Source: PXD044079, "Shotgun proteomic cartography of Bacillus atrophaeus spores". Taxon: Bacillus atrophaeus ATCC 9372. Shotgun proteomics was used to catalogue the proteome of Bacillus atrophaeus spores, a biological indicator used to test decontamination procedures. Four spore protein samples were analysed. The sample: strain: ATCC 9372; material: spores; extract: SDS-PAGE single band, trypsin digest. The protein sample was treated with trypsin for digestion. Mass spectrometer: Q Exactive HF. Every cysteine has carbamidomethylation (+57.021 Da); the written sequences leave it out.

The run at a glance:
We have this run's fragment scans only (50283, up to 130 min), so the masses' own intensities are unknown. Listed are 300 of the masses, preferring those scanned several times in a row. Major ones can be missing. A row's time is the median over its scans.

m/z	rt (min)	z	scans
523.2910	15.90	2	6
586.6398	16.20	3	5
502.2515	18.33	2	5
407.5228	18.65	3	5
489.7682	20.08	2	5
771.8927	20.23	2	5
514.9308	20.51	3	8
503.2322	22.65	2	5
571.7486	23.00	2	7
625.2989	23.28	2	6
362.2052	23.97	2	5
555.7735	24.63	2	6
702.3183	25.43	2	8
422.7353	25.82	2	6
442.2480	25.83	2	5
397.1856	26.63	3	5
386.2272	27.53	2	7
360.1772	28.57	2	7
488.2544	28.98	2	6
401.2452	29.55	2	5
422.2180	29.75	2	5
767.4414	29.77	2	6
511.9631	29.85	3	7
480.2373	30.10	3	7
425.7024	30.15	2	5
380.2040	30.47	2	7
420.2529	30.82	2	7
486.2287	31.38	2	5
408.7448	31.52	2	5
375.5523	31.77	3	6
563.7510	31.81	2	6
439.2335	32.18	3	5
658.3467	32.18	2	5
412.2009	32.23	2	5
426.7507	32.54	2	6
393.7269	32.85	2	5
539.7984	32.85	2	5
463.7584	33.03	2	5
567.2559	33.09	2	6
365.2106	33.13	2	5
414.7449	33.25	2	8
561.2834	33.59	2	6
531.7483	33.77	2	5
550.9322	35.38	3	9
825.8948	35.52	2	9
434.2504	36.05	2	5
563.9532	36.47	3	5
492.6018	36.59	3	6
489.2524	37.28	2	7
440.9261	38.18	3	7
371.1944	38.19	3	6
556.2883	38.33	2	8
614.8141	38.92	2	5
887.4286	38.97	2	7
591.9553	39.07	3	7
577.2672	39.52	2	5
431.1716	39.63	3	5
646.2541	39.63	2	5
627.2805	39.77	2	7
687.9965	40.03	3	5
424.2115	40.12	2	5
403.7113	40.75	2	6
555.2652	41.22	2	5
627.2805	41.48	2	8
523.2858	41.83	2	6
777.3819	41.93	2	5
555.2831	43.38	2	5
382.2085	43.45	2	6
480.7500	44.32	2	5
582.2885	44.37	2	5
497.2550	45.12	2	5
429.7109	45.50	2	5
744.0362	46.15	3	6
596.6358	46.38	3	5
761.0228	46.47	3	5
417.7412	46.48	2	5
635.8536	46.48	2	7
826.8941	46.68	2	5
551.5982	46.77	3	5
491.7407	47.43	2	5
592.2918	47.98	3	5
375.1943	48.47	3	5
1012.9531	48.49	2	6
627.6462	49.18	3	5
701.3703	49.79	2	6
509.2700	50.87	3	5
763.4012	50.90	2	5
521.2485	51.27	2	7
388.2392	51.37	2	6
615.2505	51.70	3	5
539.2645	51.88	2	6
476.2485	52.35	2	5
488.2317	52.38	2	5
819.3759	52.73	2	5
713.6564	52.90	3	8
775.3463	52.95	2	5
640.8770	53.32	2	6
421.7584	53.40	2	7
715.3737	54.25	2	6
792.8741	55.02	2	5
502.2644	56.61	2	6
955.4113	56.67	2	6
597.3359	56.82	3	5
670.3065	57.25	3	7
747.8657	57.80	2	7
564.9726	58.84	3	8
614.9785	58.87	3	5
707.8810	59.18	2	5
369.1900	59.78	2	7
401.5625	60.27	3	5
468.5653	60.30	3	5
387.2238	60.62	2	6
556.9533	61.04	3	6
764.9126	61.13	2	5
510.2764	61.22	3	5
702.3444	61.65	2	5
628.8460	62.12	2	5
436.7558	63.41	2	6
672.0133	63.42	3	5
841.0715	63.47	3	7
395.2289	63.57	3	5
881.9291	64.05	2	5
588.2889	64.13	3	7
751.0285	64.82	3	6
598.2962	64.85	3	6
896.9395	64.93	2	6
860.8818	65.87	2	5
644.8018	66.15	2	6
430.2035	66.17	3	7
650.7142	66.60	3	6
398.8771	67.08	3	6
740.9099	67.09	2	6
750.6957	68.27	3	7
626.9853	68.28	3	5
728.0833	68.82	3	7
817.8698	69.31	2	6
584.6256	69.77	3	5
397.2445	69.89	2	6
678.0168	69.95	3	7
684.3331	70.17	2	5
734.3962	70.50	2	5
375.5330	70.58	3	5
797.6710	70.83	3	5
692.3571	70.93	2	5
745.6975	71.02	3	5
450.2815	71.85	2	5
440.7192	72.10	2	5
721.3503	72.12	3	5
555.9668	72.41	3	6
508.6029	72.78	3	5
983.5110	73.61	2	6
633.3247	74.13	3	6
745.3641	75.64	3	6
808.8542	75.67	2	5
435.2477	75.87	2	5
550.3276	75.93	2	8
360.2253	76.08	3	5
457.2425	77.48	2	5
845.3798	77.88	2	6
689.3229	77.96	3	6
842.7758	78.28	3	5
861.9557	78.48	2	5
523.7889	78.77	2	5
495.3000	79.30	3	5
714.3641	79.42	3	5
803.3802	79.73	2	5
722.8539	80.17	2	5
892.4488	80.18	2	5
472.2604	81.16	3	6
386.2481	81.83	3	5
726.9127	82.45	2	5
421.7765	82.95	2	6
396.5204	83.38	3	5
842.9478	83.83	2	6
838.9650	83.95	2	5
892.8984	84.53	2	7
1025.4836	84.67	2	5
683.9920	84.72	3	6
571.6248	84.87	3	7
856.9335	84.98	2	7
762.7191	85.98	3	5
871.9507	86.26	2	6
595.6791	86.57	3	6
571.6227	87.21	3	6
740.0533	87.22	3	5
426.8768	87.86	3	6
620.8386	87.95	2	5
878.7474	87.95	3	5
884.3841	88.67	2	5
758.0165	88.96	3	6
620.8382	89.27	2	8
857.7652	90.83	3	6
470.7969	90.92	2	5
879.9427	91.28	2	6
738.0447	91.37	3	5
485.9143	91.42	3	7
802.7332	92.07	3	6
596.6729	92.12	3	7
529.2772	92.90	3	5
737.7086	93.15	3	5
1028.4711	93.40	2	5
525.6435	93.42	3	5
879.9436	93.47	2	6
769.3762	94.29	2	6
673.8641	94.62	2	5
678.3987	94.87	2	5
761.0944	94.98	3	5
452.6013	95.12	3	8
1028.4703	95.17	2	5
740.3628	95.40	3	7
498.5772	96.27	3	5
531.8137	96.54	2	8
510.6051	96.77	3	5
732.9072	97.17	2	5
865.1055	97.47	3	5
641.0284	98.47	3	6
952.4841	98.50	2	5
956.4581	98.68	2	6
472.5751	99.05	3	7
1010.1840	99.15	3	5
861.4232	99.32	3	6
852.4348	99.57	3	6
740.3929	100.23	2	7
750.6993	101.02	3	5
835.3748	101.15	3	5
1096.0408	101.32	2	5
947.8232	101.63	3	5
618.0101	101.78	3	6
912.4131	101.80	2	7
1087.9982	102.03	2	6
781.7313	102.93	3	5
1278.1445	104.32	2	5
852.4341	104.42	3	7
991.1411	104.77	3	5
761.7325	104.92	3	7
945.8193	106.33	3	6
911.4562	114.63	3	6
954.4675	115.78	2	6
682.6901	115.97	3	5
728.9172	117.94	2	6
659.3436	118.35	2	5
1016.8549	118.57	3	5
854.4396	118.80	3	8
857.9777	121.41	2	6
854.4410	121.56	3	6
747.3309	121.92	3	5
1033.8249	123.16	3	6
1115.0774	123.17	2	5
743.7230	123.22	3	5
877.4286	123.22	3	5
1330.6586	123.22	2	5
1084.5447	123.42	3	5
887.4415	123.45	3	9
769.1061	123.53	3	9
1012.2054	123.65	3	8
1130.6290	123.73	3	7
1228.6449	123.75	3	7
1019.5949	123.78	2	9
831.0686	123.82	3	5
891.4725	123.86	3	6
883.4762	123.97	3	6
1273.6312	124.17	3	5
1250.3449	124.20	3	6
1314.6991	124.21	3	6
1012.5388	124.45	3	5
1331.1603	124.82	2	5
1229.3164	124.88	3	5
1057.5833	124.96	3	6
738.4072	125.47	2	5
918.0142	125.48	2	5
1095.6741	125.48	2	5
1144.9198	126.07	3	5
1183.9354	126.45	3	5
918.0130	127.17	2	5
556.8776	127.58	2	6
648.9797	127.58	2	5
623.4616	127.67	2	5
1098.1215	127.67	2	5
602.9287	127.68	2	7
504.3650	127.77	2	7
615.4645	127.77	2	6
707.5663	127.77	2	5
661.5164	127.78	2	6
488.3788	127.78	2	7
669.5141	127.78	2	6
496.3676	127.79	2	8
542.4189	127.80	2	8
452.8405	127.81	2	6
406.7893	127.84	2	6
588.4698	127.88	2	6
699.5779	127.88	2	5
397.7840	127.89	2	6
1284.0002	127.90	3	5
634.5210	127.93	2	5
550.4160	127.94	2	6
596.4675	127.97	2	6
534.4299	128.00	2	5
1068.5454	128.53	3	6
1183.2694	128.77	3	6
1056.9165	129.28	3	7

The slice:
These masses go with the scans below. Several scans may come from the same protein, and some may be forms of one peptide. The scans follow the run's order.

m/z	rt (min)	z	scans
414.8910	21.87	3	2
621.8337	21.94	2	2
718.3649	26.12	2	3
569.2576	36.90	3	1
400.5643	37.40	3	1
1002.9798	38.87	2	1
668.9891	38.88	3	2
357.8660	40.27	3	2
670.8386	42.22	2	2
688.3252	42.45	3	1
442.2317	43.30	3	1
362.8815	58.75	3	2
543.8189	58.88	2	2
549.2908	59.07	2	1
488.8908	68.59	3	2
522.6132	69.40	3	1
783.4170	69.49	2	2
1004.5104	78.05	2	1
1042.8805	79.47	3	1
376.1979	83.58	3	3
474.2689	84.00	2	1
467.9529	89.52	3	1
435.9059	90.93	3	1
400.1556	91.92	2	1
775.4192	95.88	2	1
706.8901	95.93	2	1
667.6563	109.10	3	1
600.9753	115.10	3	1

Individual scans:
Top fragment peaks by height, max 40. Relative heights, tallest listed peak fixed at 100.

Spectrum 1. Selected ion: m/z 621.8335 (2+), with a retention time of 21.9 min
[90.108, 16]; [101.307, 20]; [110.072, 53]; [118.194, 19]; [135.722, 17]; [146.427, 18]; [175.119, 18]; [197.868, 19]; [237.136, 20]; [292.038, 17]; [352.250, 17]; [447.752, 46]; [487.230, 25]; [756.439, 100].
Annotated peaks:
ion	m/z
imm H	110.072
y1	175.119
VH internal	237.136
b4	487.230
y6	756.439
Best hit: YSVHPEQVKR, probability 60%
Protein: 4-deoxy-L-threo-5-hexosulose-uronate ketol-isomerase (kduI, A0ABM5LXV4), if the peptide is right

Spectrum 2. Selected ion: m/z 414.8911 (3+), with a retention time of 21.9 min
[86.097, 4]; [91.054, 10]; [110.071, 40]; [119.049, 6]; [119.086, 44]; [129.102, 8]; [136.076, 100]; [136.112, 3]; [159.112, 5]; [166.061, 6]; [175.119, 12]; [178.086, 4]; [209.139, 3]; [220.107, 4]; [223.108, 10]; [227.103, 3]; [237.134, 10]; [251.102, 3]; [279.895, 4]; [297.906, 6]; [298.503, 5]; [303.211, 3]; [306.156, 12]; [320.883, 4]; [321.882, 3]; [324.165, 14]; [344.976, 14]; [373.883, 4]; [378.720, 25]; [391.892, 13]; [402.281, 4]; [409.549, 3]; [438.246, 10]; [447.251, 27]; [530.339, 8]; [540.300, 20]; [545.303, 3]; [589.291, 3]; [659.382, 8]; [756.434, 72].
Annotated peaks:
ion	m/z
imm H	110.071
imm Y	136.076
y1	175.119
VH-28 internal	209.139
a2	223.108
PE internal	227.103
VH internal	237.134
b2	251.102
y7^3	298.503
y2	303.211
SVH-18 internal	306.156
SVH internal	324.165
y6^2	378.720
y3	402.281
y7-18^2	438.246
y7^2	447.251
y4	530.339
y9^2	540.300
y5	659.382
y6	756.434
Best hit: YSVHPEQVKR, probability 99%
Protein: 4-deoxy-L-threo-5-hexosulose-uronate ketol-isomerase (kduI, A0ABM5LXV4)

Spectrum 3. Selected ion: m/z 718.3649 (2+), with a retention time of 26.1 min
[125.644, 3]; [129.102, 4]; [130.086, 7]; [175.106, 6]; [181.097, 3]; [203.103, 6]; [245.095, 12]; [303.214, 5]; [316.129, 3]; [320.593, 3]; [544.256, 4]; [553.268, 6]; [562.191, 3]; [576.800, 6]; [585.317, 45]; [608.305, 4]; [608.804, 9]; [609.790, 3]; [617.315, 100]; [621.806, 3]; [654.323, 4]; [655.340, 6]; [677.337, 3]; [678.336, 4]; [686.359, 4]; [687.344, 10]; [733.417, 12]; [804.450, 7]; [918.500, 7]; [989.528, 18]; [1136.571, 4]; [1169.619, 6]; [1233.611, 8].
Annotated peaks:
ion	m/z
y1-18	129.102
y1-17	130.086
a2	175.106
b2	203.103
PM[+15.9949] internal	245.095
y2	303.214
y11-64^2	585.317
y11-18^2	608.305
y11-17^2	608.804
y11^2	617.315
parent-64^2	686.359
y6	733.417
y7	804.450
y8	918.500
y9	989.528
y10	1136.571
y11-64	1169.619
y11	1233.611
Best hit: TTPM[+15.9949]ANASTIERK, probability 99%
Protein: Large ribosomal subunit protein uL13 (rplM, A0ABM5M3W6)

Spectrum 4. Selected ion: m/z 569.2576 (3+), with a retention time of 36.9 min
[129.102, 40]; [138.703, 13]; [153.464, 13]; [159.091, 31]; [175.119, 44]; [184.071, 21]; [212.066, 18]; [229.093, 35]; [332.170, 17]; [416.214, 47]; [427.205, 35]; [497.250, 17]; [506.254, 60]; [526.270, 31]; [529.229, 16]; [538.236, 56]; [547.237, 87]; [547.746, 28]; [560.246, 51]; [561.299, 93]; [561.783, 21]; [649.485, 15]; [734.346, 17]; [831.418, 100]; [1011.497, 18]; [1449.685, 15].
Annotated peaks:
ion	m/z
imm W	159.091
y1	175.119
b2-17	212.066
b2	229.093
y5^2	332.170
y7^2	416.214
y3	427.205
y4	526.270
y7	831.418
Best hit: NNNWNTMPAHVHDR, probability 90%
Protein: 4-deoxy-L-threo-5-hexosulose-uronate ketol-isomerase (kduI, A0ABM5LXV4)

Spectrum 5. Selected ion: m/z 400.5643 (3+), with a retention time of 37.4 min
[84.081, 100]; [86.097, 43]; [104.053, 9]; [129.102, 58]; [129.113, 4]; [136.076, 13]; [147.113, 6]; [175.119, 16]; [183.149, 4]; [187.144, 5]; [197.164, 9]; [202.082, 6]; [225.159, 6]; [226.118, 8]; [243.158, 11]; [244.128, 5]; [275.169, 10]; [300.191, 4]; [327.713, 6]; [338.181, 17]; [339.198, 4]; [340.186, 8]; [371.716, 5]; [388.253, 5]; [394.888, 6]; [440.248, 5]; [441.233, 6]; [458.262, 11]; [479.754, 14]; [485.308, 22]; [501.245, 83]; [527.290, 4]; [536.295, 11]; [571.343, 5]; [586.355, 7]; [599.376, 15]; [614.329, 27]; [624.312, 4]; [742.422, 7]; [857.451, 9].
Annotated peaks:
ion	m/z
imm K-17	84.081
imm L/I	86.097
imm R	129.113
imm Y	136.076
y1	175.119
b2-17	225.159
DK internal	244.128
y2	338.181
y5^2	371.716
parent-17^3	394.888
b4-18	440.248
b4-17	441.233
b4	458.262
y7^2	479.754
y3	501.245
y8-18^2	527.290
y8^2	536.295
b5	586.355
y4	614.329
y5	742.422
y6	857.451
Best hit: KLTDKIYYR, probability 99%
Protein: Large ribosomal subunit protein uL13 (rplM, A0ABM5M3W6)

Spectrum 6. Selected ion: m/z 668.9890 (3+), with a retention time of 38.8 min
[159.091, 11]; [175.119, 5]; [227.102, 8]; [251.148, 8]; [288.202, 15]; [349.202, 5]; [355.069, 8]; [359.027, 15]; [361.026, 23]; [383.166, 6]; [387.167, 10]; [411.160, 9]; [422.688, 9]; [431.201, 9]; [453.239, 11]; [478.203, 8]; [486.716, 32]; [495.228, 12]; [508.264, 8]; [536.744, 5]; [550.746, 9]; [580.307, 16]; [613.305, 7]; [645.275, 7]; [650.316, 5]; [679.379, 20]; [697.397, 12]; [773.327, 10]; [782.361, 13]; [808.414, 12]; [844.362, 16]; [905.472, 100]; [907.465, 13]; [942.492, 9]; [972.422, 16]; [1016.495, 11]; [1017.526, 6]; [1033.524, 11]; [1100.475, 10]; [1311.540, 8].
Annotated peaks:
ion	m/z
y1	175.119
PE internal	227.102
y2	288.202
a4	383.166
b7^2	387.167
b4	411.160
b8^2	422.688
y7^2	453.239
b9-17^2	478.203
b9^2	486.716
y8-18^2	508.264
b10^2	550.746
y4	580.307
b6	645.275
y5	679.379
b7	773.327
y6	808.414
b8	844.362
y7	905.472
b9	972.422
y8-17	1016.495
y8	1033.524
b10	1100.475
Best hit: GSEHPHQAQQPEVYELR, probability 99%
Protein: Large ribosomal subunit protein uL13 (rplM, A0ABM5M3W6)

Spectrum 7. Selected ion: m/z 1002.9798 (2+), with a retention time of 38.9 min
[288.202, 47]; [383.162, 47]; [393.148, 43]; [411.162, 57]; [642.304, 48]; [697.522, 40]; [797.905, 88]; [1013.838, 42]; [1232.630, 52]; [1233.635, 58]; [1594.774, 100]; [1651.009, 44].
Annotated peaks:
ion	m/z
y2	288.202
b4-18	393.148
b4	411.162
y13^2	797.905
y10	1232.630
y10+i	1233.635
y13	1594.774
Best hit: GSEHPHQAQQPEVYELR, probability 60%
Protein: Large ribosomal subunit protein uL13 (rplM, A0ABM5M3W6), if the peptide is right

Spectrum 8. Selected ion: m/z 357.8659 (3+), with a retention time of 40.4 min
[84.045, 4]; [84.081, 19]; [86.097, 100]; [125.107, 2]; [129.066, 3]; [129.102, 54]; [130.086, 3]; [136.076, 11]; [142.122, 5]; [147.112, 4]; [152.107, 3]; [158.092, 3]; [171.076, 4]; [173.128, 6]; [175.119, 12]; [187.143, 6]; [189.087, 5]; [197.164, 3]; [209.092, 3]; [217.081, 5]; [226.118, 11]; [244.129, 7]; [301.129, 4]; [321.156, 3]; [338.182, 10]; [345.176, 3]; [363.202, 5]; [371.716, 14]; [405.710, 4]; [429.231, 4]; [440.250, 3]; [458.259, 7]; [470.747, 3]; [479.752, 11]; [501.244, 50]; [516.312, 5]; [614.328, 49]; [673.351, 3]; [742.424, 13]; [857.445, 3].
Against scan 5, this peptide measures about 128.10 Da lighter. The peaks in common include scan 5's y1, y2, y3, y4, y5, y5^2, y6 and y7^2. Shifted by that mass: scan 5's b5 to 458.259 (b4 here).
Annotated peaks:
ion	m/z
imm K-17	84.081
imm L/I	86.097
imm Y	136.076
y1-17	158.092
y1	175.119
a2	187.143
TD-28 internal	189.087
TD internal	217.081
DK internal	244.129
y2-17	321.156
y2	338.182
TDK internal	345.176
y5-17^2	363.202
y5^2	371.716
y6^2	429.231
b4-18	440.250
b4	458.259
y7-18^2	470.747
y7^2	479.752
y3	501.244
y4	614.328
y5	742.424
y6	857.445
Best hit: LTDKIYYR, probability 99%
Protein: Large ribosomal subunit protein uL13 (rplM, A0ABM5M3W6)

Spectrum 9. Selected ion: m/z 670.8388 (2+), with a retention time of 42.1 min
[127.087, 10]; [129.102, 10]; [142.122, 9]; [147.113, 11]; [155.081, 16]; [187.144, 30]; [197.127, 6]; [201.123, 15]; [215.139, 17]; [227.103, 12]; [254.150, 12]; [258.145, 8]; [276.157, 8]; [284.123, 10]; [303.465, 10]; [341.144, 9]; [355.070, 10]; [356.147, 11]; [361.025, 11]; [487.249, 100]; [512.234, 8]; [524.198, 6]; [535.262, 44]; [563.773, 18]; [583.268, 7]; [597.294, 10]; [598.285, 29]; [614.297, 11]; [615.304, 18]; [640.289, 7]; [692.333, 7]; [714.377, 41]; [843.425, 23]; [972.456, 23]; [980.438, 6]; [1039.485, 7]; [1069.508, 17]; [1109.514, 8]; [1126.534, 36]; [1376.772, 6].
Annotated peaks:
ion	m/z
GP-28 internal	127.087
y1-18	129.102
y1	147.113
GP internal	155.081
a2	187.144
b2-18	197.127
b2	215.139
PE internal	227.103
b3-18	254.150
y2-18	258.145
y2	276.157
GPE internal	284.123
PNE internal	341.144
PEE internal	356.147
y4	487.249
y9^2	535.262
y10^2	563.773
PEEVQ internal	583.268
y5-18	597.294
y5-17	598.285
y11^2	614.297
y5	615.304
y6	714.377
y7	843.425
y8	972.456
y9	1069.508
y10-17	1109.514
y10	1126.534
Best hit: LTGPEEVQPNEK, probability 99%
Protein: Lipoprotein (BATR1942_13120, A0ABN3ZBV2)

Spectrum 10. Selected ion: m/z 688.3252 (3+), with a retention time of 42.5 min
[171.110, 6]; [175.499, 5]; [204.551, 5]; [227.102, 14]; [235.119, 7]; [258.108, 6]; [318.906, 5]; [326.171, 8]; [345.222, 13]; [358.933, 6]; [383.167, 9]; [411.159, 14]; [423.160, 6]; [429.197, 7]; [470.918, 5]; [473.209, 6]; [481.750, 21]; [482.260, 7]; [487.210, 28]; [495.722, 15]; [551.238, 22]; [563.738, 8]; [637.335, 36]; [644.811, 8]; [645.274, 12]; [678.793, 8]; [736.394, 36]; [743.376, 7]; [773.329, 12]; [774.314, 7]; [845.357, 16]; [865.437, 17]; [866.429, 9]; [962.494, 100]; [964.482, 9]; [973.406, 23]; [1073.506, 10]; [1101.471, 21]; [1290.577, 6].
Annotated peaks:
ion	m/z
PE internal	227.102
HP internal	235.119
PEV internal	326.171
y3	345.222
a4	383.167
b4	411.159
y8^2	481.750
b9^2	487.210
b10^2	551.238
y5	637.335
b6	645.274
y6	736.394
b7	774.314
b8	845.357
y7	865.437
y8	962.494
b9	973.406
y9-17	1073.506
b10	1101.471
Best hit: GSEHPHQ[+0.9840]AQQPEVYELRG, probability 80%; alternatively GSEHPHQAQ[+0.9840]QPEVYELRG, probability 15%
The doubt is over which residue is modified.
Protein: Large ribosomal subunit protein uL13 (rplM, A0ABM5M3W6)

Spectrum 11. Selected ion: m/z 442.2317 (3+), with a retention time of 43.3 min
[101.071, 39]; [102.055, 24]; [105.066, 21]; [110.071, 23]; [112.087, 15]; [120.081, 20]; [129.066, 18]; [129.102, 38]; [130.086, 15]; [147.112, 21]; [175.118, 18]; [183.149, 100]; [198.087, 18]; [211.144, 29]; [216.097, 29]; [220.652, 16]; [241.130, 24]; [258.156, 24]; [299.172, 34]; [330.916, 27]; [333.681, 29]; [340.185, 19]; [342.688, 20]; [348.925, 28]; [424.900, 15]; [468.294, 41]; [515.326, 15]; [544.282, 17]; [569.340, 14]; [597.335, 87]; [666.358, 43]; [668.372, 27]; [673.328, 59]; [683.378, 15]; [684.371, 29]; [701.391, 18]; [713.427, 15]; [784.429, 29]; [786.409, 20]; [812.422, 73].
Annotated peaks:
ion	m/z
a1	101.071
imm H	110.071
imm R-17	112.087
y1	175.118
y4	515.326
y6	713.427
Best hit: QQHSMPTIQVR, probability 90%
Protein: Lipoprotein (BATR1942_13120, A0ABN3ZBV2)

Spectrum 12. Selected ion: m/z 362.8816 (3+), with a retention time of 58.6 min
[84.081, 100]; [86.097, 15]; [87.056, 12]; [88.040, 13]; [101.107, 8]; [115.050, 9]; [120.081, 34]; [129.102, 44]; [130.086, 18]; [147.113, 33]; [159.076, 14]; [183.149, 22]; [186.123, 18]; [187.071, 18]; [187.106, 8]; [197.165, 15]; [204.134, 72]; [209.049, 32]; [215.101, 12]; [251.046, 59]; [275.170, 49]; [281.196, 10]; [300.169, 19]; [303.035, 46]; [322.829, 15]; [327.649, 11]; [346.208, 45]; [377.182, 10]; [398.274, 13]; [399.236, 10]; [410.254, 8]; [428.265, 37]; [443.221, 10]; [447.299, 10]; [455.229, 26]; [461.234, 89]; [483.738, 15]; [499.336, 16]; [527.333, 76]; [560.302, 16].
Annotated peaks:
ion	m/z
imm K-17	84.081
imm L/I	86.097
imm D	88.040
a1	101.107
y1-18	129.102
y1-17	130.086
y1	147.113
DA-28 internal	159.076
y2-18	186.123
DA internal	187.071
y2-17	187.106
y2	204.134
VD internal	215.101
y3	275.170
WL internal	300.169
y4	346.208
WLV internal	399.236
b3-18	410.254
b3	428.265
y5-18	443.221
y5	461.234
a4	499.336
b4	527.333
y6	560.302
Best hit: KWLVVDAAGK, probability 99%
Protein: Large ribosomal subunit protein uL13 (rplM, A0ABM5M3W6)

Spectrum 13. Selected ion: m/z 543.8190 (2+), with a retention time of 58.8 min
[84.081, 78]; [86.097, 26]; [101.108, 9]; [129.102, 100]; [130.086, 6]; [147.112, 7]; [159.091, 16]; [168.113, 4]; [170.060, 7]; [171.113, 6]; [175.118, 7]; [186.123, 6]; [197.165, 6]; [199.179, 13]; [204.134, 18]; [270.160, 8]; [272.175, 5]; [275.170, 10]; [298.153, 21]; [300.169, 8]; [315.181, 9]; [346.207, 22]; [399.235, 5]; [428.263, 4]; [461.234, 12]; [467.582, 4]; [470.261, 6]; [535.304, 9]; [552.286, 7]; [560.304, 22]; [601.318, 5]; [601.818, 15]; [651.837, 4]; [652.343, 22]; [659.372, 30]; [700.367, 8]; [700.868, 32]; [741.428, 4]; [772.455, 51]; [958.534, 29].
The same neutral mass as scan 12, in a different charge state and at about the same time. The peaks in common include scan 12's b3, y1, y2, y3, y4, y5 and y6.
Annotated peaks:
ion	m/z
imm K-17	84.081
imm L/I	86.097
a1	101.108
y1-18	129.102
y1-17	130.086
y1	147.112
imm W	159.091
y2-18	186.123
y2	204.134
WL-28 internal	272.175
y3	275.170
b2-17	298.153
WL internal	300.169
b2	315.181
y4	346.207
WLV internal	399.235
b3	428.263
y5	461.234
parent-17^2	535.304
y6	560.304
y7	659.372
b6	741.428
y8	772.455
y9	958.534
Best hit: KWLVVDAAGK, probability 99%
Protein: Large ribosomal subunit protein uL13 (rplM, A0ABM5M3W6)

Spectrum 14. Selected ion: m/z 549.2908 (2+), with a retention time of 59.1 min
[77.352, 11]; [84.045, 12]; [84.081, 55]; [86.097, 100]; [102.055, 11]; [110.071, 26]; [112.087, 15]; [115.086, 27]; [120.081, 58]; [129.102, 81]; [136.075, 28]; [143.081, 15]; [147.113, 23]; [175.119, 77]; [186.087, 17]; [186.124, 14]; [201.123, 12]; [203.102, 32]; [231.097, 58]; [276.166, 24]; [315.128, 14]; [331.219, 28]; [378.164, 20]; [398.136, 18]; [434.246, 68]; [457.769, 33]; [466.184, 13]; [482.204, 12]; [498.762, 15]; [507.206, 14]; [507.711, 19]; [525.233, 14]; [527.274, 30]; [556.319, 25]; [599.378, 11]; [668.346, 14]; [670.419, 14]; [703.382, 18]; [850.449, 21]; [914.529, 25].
Annotated peaks:
ion	m/z
imm E-18	84.045
imm L/I	86.097
imm E	102.055
imm R-17	112.087
imm F	120.081
y1	175.119
a2	203.102
b2	231.097
y2	331.219
b3	378.164
y6^2	434.246
y7^2	498.762
b4	525.233
y4-17	556.319
y5-17	703.382
y6-17	850.449
Best hit: TEFFLERR, probability 99%
Protein: 4-deoxy-L-threo-5-hexosulose-uronate ketol-isomerase (kduI, A0ABM5LXV4)

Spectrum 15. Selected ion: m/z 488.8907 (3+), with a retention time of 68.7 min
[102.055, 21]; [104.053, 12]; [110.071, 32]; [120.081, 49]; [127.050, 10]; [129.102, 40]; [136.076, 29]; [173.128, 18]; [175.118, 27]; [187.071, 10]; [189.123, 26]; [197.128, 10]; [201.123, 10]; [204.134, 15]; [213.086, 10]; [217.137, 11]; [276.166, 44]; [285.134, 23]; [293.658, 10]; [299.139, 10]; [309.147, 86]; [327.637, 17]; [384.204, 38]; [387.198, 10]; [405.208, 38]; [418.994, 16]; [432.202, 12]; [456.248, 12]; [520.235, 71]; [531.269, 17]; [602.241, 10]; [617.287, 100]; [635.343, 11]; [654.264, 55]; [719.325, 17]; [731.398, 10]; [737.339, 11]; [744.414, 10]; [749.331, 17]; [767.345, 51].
Annotated peaks:
ion	m/z
imm E	102.055
imm M	104.053
imm H	110.071
imm F	120.081
y1	175.118
GE internal	187.071
PD internal	213.086
y2	276.166
FH internal	285.134
y5^2	309.147
b3	384.204
y3-18	387.198
y3	405.208
FHF internal	432.202
y4	520.235
b4	531.269
y5	617.287
b6	719.325
Best hit: VFHFMGEPDETR, probability 99%
Protein: 4-deoxy-L-threo-5-hexosulose-uronate ketol-isomerase (kduI, A0ABM5LXV4)

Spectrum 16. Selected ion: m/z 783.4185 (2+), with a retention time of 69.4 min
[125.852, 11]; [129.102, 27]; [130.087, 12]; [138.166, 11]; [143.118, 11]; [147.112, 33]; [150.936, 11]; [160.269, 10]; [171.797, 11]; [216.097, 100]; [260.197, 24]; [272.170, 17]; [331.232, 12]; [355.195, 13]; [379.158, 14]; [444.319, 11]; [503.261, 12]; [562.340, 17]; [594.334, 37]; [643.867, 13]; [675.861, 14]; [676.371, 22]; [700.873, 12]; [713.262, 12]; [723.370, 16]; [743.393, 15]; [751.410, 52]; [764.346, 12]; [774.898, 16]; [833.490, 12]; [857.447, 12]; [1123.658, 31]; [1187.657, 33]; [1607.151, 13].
Annotated peaks:
ion	m/z
y1-18	129.102
y1-17	130.087
y1	147.112
b2	216.097
y2	260.197
y3	331.232
PEK internal	355.195
b3	379.158
y4	444.319
y10-64^2	562.340
y10^2	594.334
y11-64^2	643.867
y11^2	675.861
parent-64^2	751.410
parent-17^2	774.898
y7	833.490
y10	1187.657
Best hit: TNYPEKM[+15.9949]LELAIK, probability 99%
Protein: Large ribosomal subunit protein uL13 (rplM, A0ABM5M3W6)

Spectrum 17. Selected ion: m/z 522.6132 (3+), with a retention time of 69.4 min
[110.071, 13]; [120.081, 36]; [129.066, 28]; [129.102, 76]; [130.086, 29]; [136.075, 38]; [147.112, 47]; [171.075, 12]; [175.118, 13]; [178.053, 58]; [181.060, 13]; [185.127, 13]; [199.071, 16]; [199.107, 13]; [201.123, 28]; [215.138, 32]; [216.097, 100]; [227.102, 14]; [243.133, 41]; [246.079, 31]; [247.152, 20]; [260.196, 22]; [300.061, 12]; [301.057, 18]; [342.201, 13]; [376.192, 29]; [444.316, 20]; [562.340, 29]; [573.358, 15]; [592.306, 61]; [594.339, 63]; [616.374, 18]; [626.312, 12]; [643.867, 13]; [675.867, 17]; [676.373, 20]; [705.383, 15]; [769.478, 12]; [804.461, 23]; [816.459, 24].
The same neutral mass as scan 16, in a different charge state and at about the same time. The peaks in common include scan 16's b2, y1, y2, y4, y10^2 and y11^2.
Annotated peaks:
ion	m/z
y1-18	129.102
y1-17	130.086
imm Y	136.075
y1	147.112
b2-17	199.071
b2	216.097
y2	260.196
y4	444.316
y10-64^2	562.340
y5	573.358
y10^2	594.339
y11-64^2	643.867
y11^2	675.867
y11^2+i	676.373
y7-64	769.478
y7-17	816.459
Best hit: TNYPEKM[+15.9949]LELAIK, probability 99%
Protein: Large ribosomal subunit protein uL13 (rplM, A0ABM5M3W6)

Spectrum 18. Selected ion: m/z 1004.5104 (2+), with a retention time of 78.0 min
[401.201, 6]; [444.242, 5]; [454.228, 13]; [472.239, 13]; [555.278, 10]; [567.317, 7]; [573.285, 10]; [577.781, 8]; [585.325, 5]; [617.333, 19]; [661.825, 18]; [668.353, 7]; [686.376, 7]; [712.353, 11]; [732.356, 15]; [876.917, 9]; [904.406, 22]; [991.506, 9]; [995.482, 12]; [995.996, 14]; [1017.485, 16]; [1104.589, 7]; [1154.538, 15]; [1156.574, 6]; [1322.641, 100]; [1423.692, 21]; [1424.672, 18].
Annotated peaks:
ion	m/z
AISE internal	401.201
a5	444.242
b5-18	454.228
b5	472.239
b6-18	567.317
y11^2	577.781
b6	585.325
y6	617.333
y13^2	661.825
b7-18	668.353
b7	686.376
y14^2	712.353
y7	732.356
y17^2	876.917
y9	904.406
b10	991.506
parent-17^2	995.996
y10	1017.485
b11	1104.589
y11	1154.538
y13	1322.641
y14	1423.692
Best hit: AAISELTPAHLGDDAASNVR, probability 90%
Protein: 4-deoxy-L-threo-5-hexosulose-uronate ketol-isomerase (kduI, A0ABM5LXV4)

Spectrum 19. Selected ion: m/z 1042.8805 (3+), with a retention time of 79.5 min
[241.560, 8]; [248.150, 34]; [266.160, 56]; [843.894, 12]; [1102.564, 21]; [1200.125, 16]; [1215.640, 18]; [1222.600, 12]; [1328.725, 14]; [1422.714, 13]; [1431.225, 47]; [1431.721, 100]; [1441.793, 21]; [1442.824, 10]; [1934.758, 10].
Annotated peaks:
ion	m/z
b2-18	248.150
b2	266.160
y10	1102.564
y22^2	1200.125
y11	1215.640
y12	1328.725
y26-17^2	1422.714
y26^2	1431.225
y26^2+i	1431.721
y13	1441.793
Best hit: HKPTYTPHVDTGDHVIIINAEQIELTGK, probability 60%
Protein: Large ribosomal subunit protein uL13 (rplM, A0ABM5M3W6), if the peptide is right

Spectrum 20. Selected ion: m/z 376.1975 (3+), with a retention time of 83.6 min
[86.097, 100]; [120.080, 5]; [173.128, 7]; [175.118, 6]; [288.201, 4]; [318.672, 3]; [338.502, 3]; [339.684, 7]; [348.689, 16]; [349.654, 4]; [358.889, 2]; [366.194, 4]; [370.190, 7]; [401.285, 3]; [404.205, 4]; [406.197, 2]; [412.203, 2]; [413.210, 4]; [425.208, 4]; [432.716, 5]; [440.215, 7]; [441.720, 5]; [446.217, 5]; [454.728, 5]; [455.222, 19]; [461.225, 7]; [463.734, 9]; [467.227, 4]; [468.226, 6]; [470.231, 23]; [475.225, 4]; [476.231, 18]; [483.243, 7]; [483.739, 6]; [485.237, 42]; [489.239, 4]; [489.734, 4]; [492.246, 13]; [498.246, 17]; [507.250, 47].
Annotated peaks:
ion	m/z
imm L/I	86.097
a2	173.128
y1	175.118
y2	288.201
y9^3	338.502
parent-18^3	370.190
y3	401.285
y7-18^2	404.205
y7^2	413.210
y8-18^2	454.728
y8-17^2	455.222
y8^2	463.734
y9-18^2	498.246
y9^2	507.250
Best hit: LSTEVASILR, carrying a calcium ion in place of two protons (+37.947 Da) at an undetermined site, probability 90%
Protein: Large ribosomal subunit protein uL13 (rplM, A0ABM5M3W6)

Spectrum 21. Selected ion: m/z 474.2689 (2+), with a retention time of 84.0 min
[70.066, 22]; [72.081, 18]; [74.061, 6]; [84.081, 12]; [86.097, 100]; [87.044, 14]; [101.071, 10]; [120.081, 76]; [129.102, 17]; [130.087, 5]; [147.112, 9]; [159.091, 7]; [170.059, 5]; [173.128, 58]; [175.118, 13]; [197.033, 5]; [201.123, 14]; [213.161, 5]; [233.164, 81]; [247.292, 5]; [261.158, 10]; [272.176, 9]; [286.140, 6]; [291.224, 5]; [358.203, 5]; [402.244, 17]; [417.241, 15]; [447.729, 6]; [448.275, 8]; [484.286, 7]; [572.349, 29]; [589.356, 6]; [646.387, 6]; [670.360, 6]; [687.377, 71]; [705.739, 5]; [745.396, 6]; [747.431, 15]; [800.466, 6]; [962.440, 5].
Annotated peaks:
ion	m/z
imm L/I	86.097
imm F	120.081
y1	175.118
a2	233.164
b2	261.158
IDG internal	286.140
y3	402.244
y5	572.349
y6	687.377
y7	800.466
Best hit: FIDGILNR, probability 99%
Protein: Na+/H+ antiporter NhaC (BATR1942_10065, A0ABM5LYT2)

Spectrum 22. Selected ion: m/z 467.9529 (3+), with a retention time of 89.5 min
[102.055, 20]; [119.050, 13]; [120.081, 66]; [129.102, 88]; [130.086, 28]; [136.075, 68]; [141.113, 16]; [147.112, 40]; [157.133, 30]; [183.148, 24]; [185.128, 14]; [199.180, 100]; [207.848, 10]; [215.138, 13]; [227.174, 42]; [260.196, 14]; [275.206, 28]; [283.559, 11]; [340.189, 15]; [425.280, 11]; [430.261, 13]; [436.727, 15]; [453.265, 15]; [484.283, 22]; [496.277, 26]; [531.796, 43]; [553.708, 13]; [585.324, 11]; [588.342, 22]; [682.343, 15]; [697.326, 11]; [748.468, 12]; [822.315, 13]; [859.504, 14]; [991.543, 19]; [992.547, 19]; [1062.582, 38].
Annotated peaks:
ion	m/z
imm F	120.081
y1-18	129.102
y1-17	130.086
y1	147.112
a2	199.180
b2	227.174
y8-18^2	430.261
y10^2	531.796
y11^2	588.342
b7-18	748.468
y8-18	859.504
y10	1062.582
Best hit: LLLGQLQTAGLFK, probability 90%
Protein: Polyketide synthase (BATR1942_06405, A0ABM5LX40)

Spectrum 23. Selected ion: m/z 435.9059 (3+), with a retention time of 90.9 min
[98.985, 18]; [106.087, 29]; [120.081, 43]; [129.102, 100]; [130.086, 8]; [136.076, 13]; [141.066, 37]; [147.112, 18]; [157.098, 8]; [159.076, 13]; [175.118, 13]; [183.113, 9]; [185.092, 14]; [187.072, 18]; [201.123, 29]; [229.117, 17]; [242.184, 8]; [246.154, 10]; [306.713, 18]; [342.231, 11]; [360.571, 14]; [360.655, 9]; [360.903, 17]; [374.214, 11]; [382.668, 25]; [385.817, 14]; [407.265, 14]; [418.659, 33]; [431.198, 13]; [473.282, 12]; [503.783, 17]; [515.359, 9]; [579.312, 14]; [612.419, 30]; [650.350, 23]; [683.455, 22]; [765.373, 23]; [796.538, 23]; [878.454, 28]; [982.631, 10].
Annotated peaks:
ion	m/z
imm F	120.081
y1-18	129.102
y1-17	130.086
y1	147.112
a2	159.076
b2	187.072
y2-18	242.184
y3	407.265
y9^2	503.783
y5	579.312
y6	650.350
y7	765.373
y8	878.454
Best hit: ADIKLDAGDFLK, probability 99%
Protein: 4-deoxy-L-threo-5-hexosulose-uronate ketol-isomerase (kduI, A0ABM5LXV4)

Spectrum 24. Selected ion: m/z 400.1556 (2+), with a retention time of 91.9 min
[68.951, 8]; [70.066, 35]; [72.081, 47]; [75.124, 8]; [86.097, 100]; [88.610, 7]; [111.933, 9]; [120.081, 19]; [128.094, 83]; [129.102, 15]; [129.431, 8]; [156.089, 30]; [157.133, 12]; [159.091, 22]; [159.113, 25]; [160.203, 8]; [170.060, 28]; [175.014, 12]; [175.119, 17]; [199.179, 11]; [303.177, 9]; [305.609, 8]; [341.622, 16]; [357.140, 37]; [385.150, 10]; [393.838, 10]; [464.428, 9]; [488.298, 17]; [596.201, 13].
Annotated peaks: -
Best hit: no peptide assigned

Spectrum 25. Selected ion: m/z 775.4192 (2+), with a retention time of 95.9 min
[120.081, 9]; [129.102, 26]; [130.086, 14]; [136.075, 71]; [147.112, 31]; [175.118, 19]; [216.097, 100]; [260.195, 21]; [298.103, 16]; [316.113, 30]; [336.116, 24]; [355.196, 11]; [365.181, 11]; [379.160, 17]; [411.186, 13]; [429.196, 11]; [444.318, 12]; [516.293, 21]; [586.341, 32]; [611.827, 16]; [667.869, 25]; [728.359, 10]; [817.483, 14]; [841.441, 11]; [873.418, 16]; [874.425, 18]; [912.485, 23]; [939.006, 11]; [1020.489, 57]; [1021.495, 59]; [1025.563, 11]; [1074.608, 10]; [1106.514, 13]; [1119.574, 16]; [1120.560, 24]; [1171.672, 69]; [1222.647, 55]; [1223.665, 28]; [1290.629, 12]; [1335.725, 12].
Relative to scan 17, the neutral mass is about 15.99 Da lighter. The peaks in common include that scan's b2, y1, y2 and y4. Shifted by that mass, divided by the ion's charge: scan 17's y10^2 to 586.341, y11^2 to 667.869.
Annotated peaks:
ion	m/z
y1-18	129.102
y1-17	130.086
imm Y	136.075
y1	147.112
b2	216.097
y2	260.195
PEK internal	355.196
b3	379.160
y4	444.318
y10^2	586.341
y11^2	667.869
PEKMLE internal	728.359
y7	817.483
y9	1074.608
b9	1106.514
y10	1171.672
b11	1290.629
Best hit: TNYPEKMLELAIK, probability 99%
Protein: Large ribosomal subunit protein uL13 (rplM, A0ABM5M3W6)

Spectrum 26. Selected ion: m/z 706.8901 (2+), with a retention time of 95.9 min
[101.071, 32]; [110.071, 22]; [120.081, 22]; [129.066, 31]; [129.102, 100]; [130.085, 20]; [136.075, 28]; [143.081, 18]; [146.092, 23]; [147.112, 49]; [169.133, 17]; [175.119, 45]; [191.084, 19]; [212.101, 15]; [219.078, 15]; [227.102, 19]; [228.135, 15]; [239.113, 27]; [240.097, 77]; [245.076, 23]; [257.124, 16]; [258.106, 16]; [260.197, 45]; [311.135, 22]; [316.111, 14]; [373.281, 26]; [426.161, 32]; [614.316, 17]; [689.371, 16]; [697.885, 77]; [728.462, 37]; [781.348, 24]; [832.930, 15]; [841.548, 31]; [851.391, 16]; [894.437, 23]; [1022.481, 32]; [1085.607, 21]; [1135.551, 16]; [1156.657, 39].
Annotated peaks:
ion	m/z
a1	101.071
y1-18	129.102
y1-17	130.085
y1	147.112
LN internal	228.135
b2-18	239.113
b2-17	240.097
DE internal	245.076
b2	257.124
y2	260.197
b3-17	311.135
ADE internal	316.111
y3	373.281
b4-17	426.161
parent-18^2	697.885
y6	728.462
b7-18	781.348
y7	841.548
b8-18	894.437
b9-18	1022.481
y9	1085.607
y10	1156.657
Best hit: QQADELNLQILK, probability 99%
Protein: Bifunctional 3-deoxy-7-phosphoheptulonate synthase/chorismate mutase (BATR1942_12685, A0ABM5M0F0)

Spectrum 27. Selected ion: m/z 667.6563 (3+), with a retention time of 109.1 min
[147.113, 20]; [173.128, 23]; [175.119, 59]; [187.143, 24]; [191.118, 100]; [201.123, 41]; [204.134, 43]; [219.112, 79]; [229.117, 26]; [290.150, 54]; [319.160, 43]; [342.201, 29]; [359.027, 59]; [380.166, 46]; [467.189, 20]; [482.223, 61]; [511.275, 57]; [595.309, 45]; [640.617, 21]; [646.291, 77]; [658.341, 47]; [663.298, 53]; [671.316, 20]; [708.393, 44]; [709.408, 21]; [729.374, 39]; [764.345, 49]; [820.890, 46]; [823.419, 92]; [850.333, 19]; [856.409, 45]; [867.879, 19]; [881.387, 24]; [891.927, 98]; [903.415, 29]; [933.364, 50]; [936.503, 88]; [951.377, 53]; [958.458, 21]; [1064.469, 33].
Annotated peaks: -
Best hit: no peptide assigned

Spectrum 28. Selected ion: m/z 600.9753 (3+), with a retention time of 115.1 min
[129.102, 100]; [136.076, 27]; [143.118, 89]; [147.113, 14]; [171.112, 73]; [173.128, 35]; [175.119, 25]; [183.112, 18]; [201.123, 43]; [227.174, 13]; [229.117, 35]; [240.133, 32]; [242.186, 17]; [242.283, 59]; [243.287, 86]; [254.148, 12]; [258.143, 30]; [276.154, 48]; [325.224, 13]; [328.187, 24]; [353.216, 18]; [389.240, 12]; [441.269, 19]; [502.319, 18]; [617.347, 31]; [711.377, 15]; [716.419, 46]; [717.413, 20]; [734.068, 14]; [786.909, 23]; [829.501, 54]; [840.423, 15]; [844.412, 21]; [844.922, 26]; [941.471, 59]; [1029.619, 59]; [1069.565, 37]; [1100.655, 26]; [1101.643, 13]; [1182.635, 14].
Annotated peaks:
ion	m/z
y1	175.119
a2	201.123
b2	229.117
y5	711.377
y13^2	786.909
y6	840.423
y14^2	844.412
y7	941.471
y8	1069.565
y9	1182.635
Best hit: LDAGDFLKTEFFLER, probability 99%
Protein: 4-deoxy-L-threo-5-hexosulose-uronate ketol-isomerase (kduI, A0ABM5LXV4)

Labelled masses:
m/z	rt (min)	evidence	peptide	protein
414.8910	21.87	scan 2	YSVHPEQVKR	kduI
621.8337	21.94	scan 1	YSVHPEQVKR (uncertain)	kduI, if the peptide is right
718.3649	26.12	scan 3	TTPM[+15.9949]ANASTIERK	rplM
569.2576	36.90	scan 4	NNNWNTMPAHVHDR	kduI
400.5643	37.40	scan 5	KLTDKIYYR	rplM
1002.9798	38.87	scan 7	GSEHPHQAQQPEVYELR (uncertain)	rplM, if the peptide is right
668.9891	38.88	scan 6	GSEHPHQAQQPEVYELR	rplM
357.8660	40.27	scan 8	LTDKIYYR	rplM
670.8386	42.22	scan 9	LTGPEEVQPNEK	Lipoprotein (A0ABN3ZBV2)
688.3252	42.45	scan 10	GSEHPHQ[+0.9840]AQQPEVYELRG (site uncertain)	rplM
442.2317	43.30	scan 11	QQHSMPTIQVR	Lipoprotein (A0ABN3ZBV2)
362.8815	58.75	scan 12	KWLVVDAAGK	rplM
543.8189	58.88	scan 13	KWLVVDAAGK	rplM
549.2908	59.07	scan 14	TEFFLERR	kduI
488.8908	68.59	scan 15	VFHFMGEPDETR	kduI
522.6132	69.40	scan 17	TNYPEKM[+15.9949]LELAIK	rplM
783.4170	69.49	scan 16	TNYPEKM[+15.9949]LELAIK	rplM
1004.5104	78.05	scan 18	AAISELTPAHLGDDAASNVR	kduI
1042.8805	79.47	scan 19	HKPTYTPHVDTGDHVIIINAEQIELTGK (uncertain)	rplM, if the peptide is right
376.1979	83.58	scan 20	LSTEVASILR + a calcium ion in place of two protons (+37.947 Da) (site open)	rplM
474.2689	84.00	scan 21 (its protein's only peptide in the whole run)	FIDGILNR	Na+/H+ antiporter NhaC (A0ABM5LYT2) (rests on one peptide)
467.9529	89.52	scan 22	LLLGQLQTAGLFK	Polyketide synthase (A0ABM5LX40)
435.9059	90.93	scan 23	ADIKLDAGDFLK	kduI
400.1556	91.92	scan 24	unassigned	-
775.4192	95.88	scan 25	TNYPEKMLELAIK	rplM
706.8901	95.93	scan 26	QQADELNLQILK	Bifunctional 3-deoxy-7-phosphoheptulonate synthase/chorismate mutase (A0ABM5M0F0)
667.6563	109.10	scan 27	unassigned	-
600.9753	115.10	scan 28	LDAGDFLKTEFFLER	kduI

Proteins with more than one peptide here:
- Scans 2, 4, 14, 15, 18, 23 and 28: 7 peptides of 4-deoxy-L-threo-5-hexosulose-uronate ketol-isomerase (kduI, A0ABM5LXV4). These scans cover residues 5-14, 55-74, 139-158, 184-197 and 213-224 of its 275 residues. Scan 1 may belong here too.
- Scans 3, 5, 6, 8, 10, 12, 13, 16, 17, 20 and 25: 8 peptides of Large ribosomal subunit protein uL13 (rplM, A0ABM5M3W6). These scans cover residues 3-24, 29-38, 69-77, 95-107 and 128-145 of its 145 residues. Scans 7 and 19 may belong here too.
- Scans 9 and 11: 2 peptides of Lipoprotein (BATR1942_13120, A0ABN3ZBV2). These scans cover residues 39-50 and 118-128 of its 150 residues.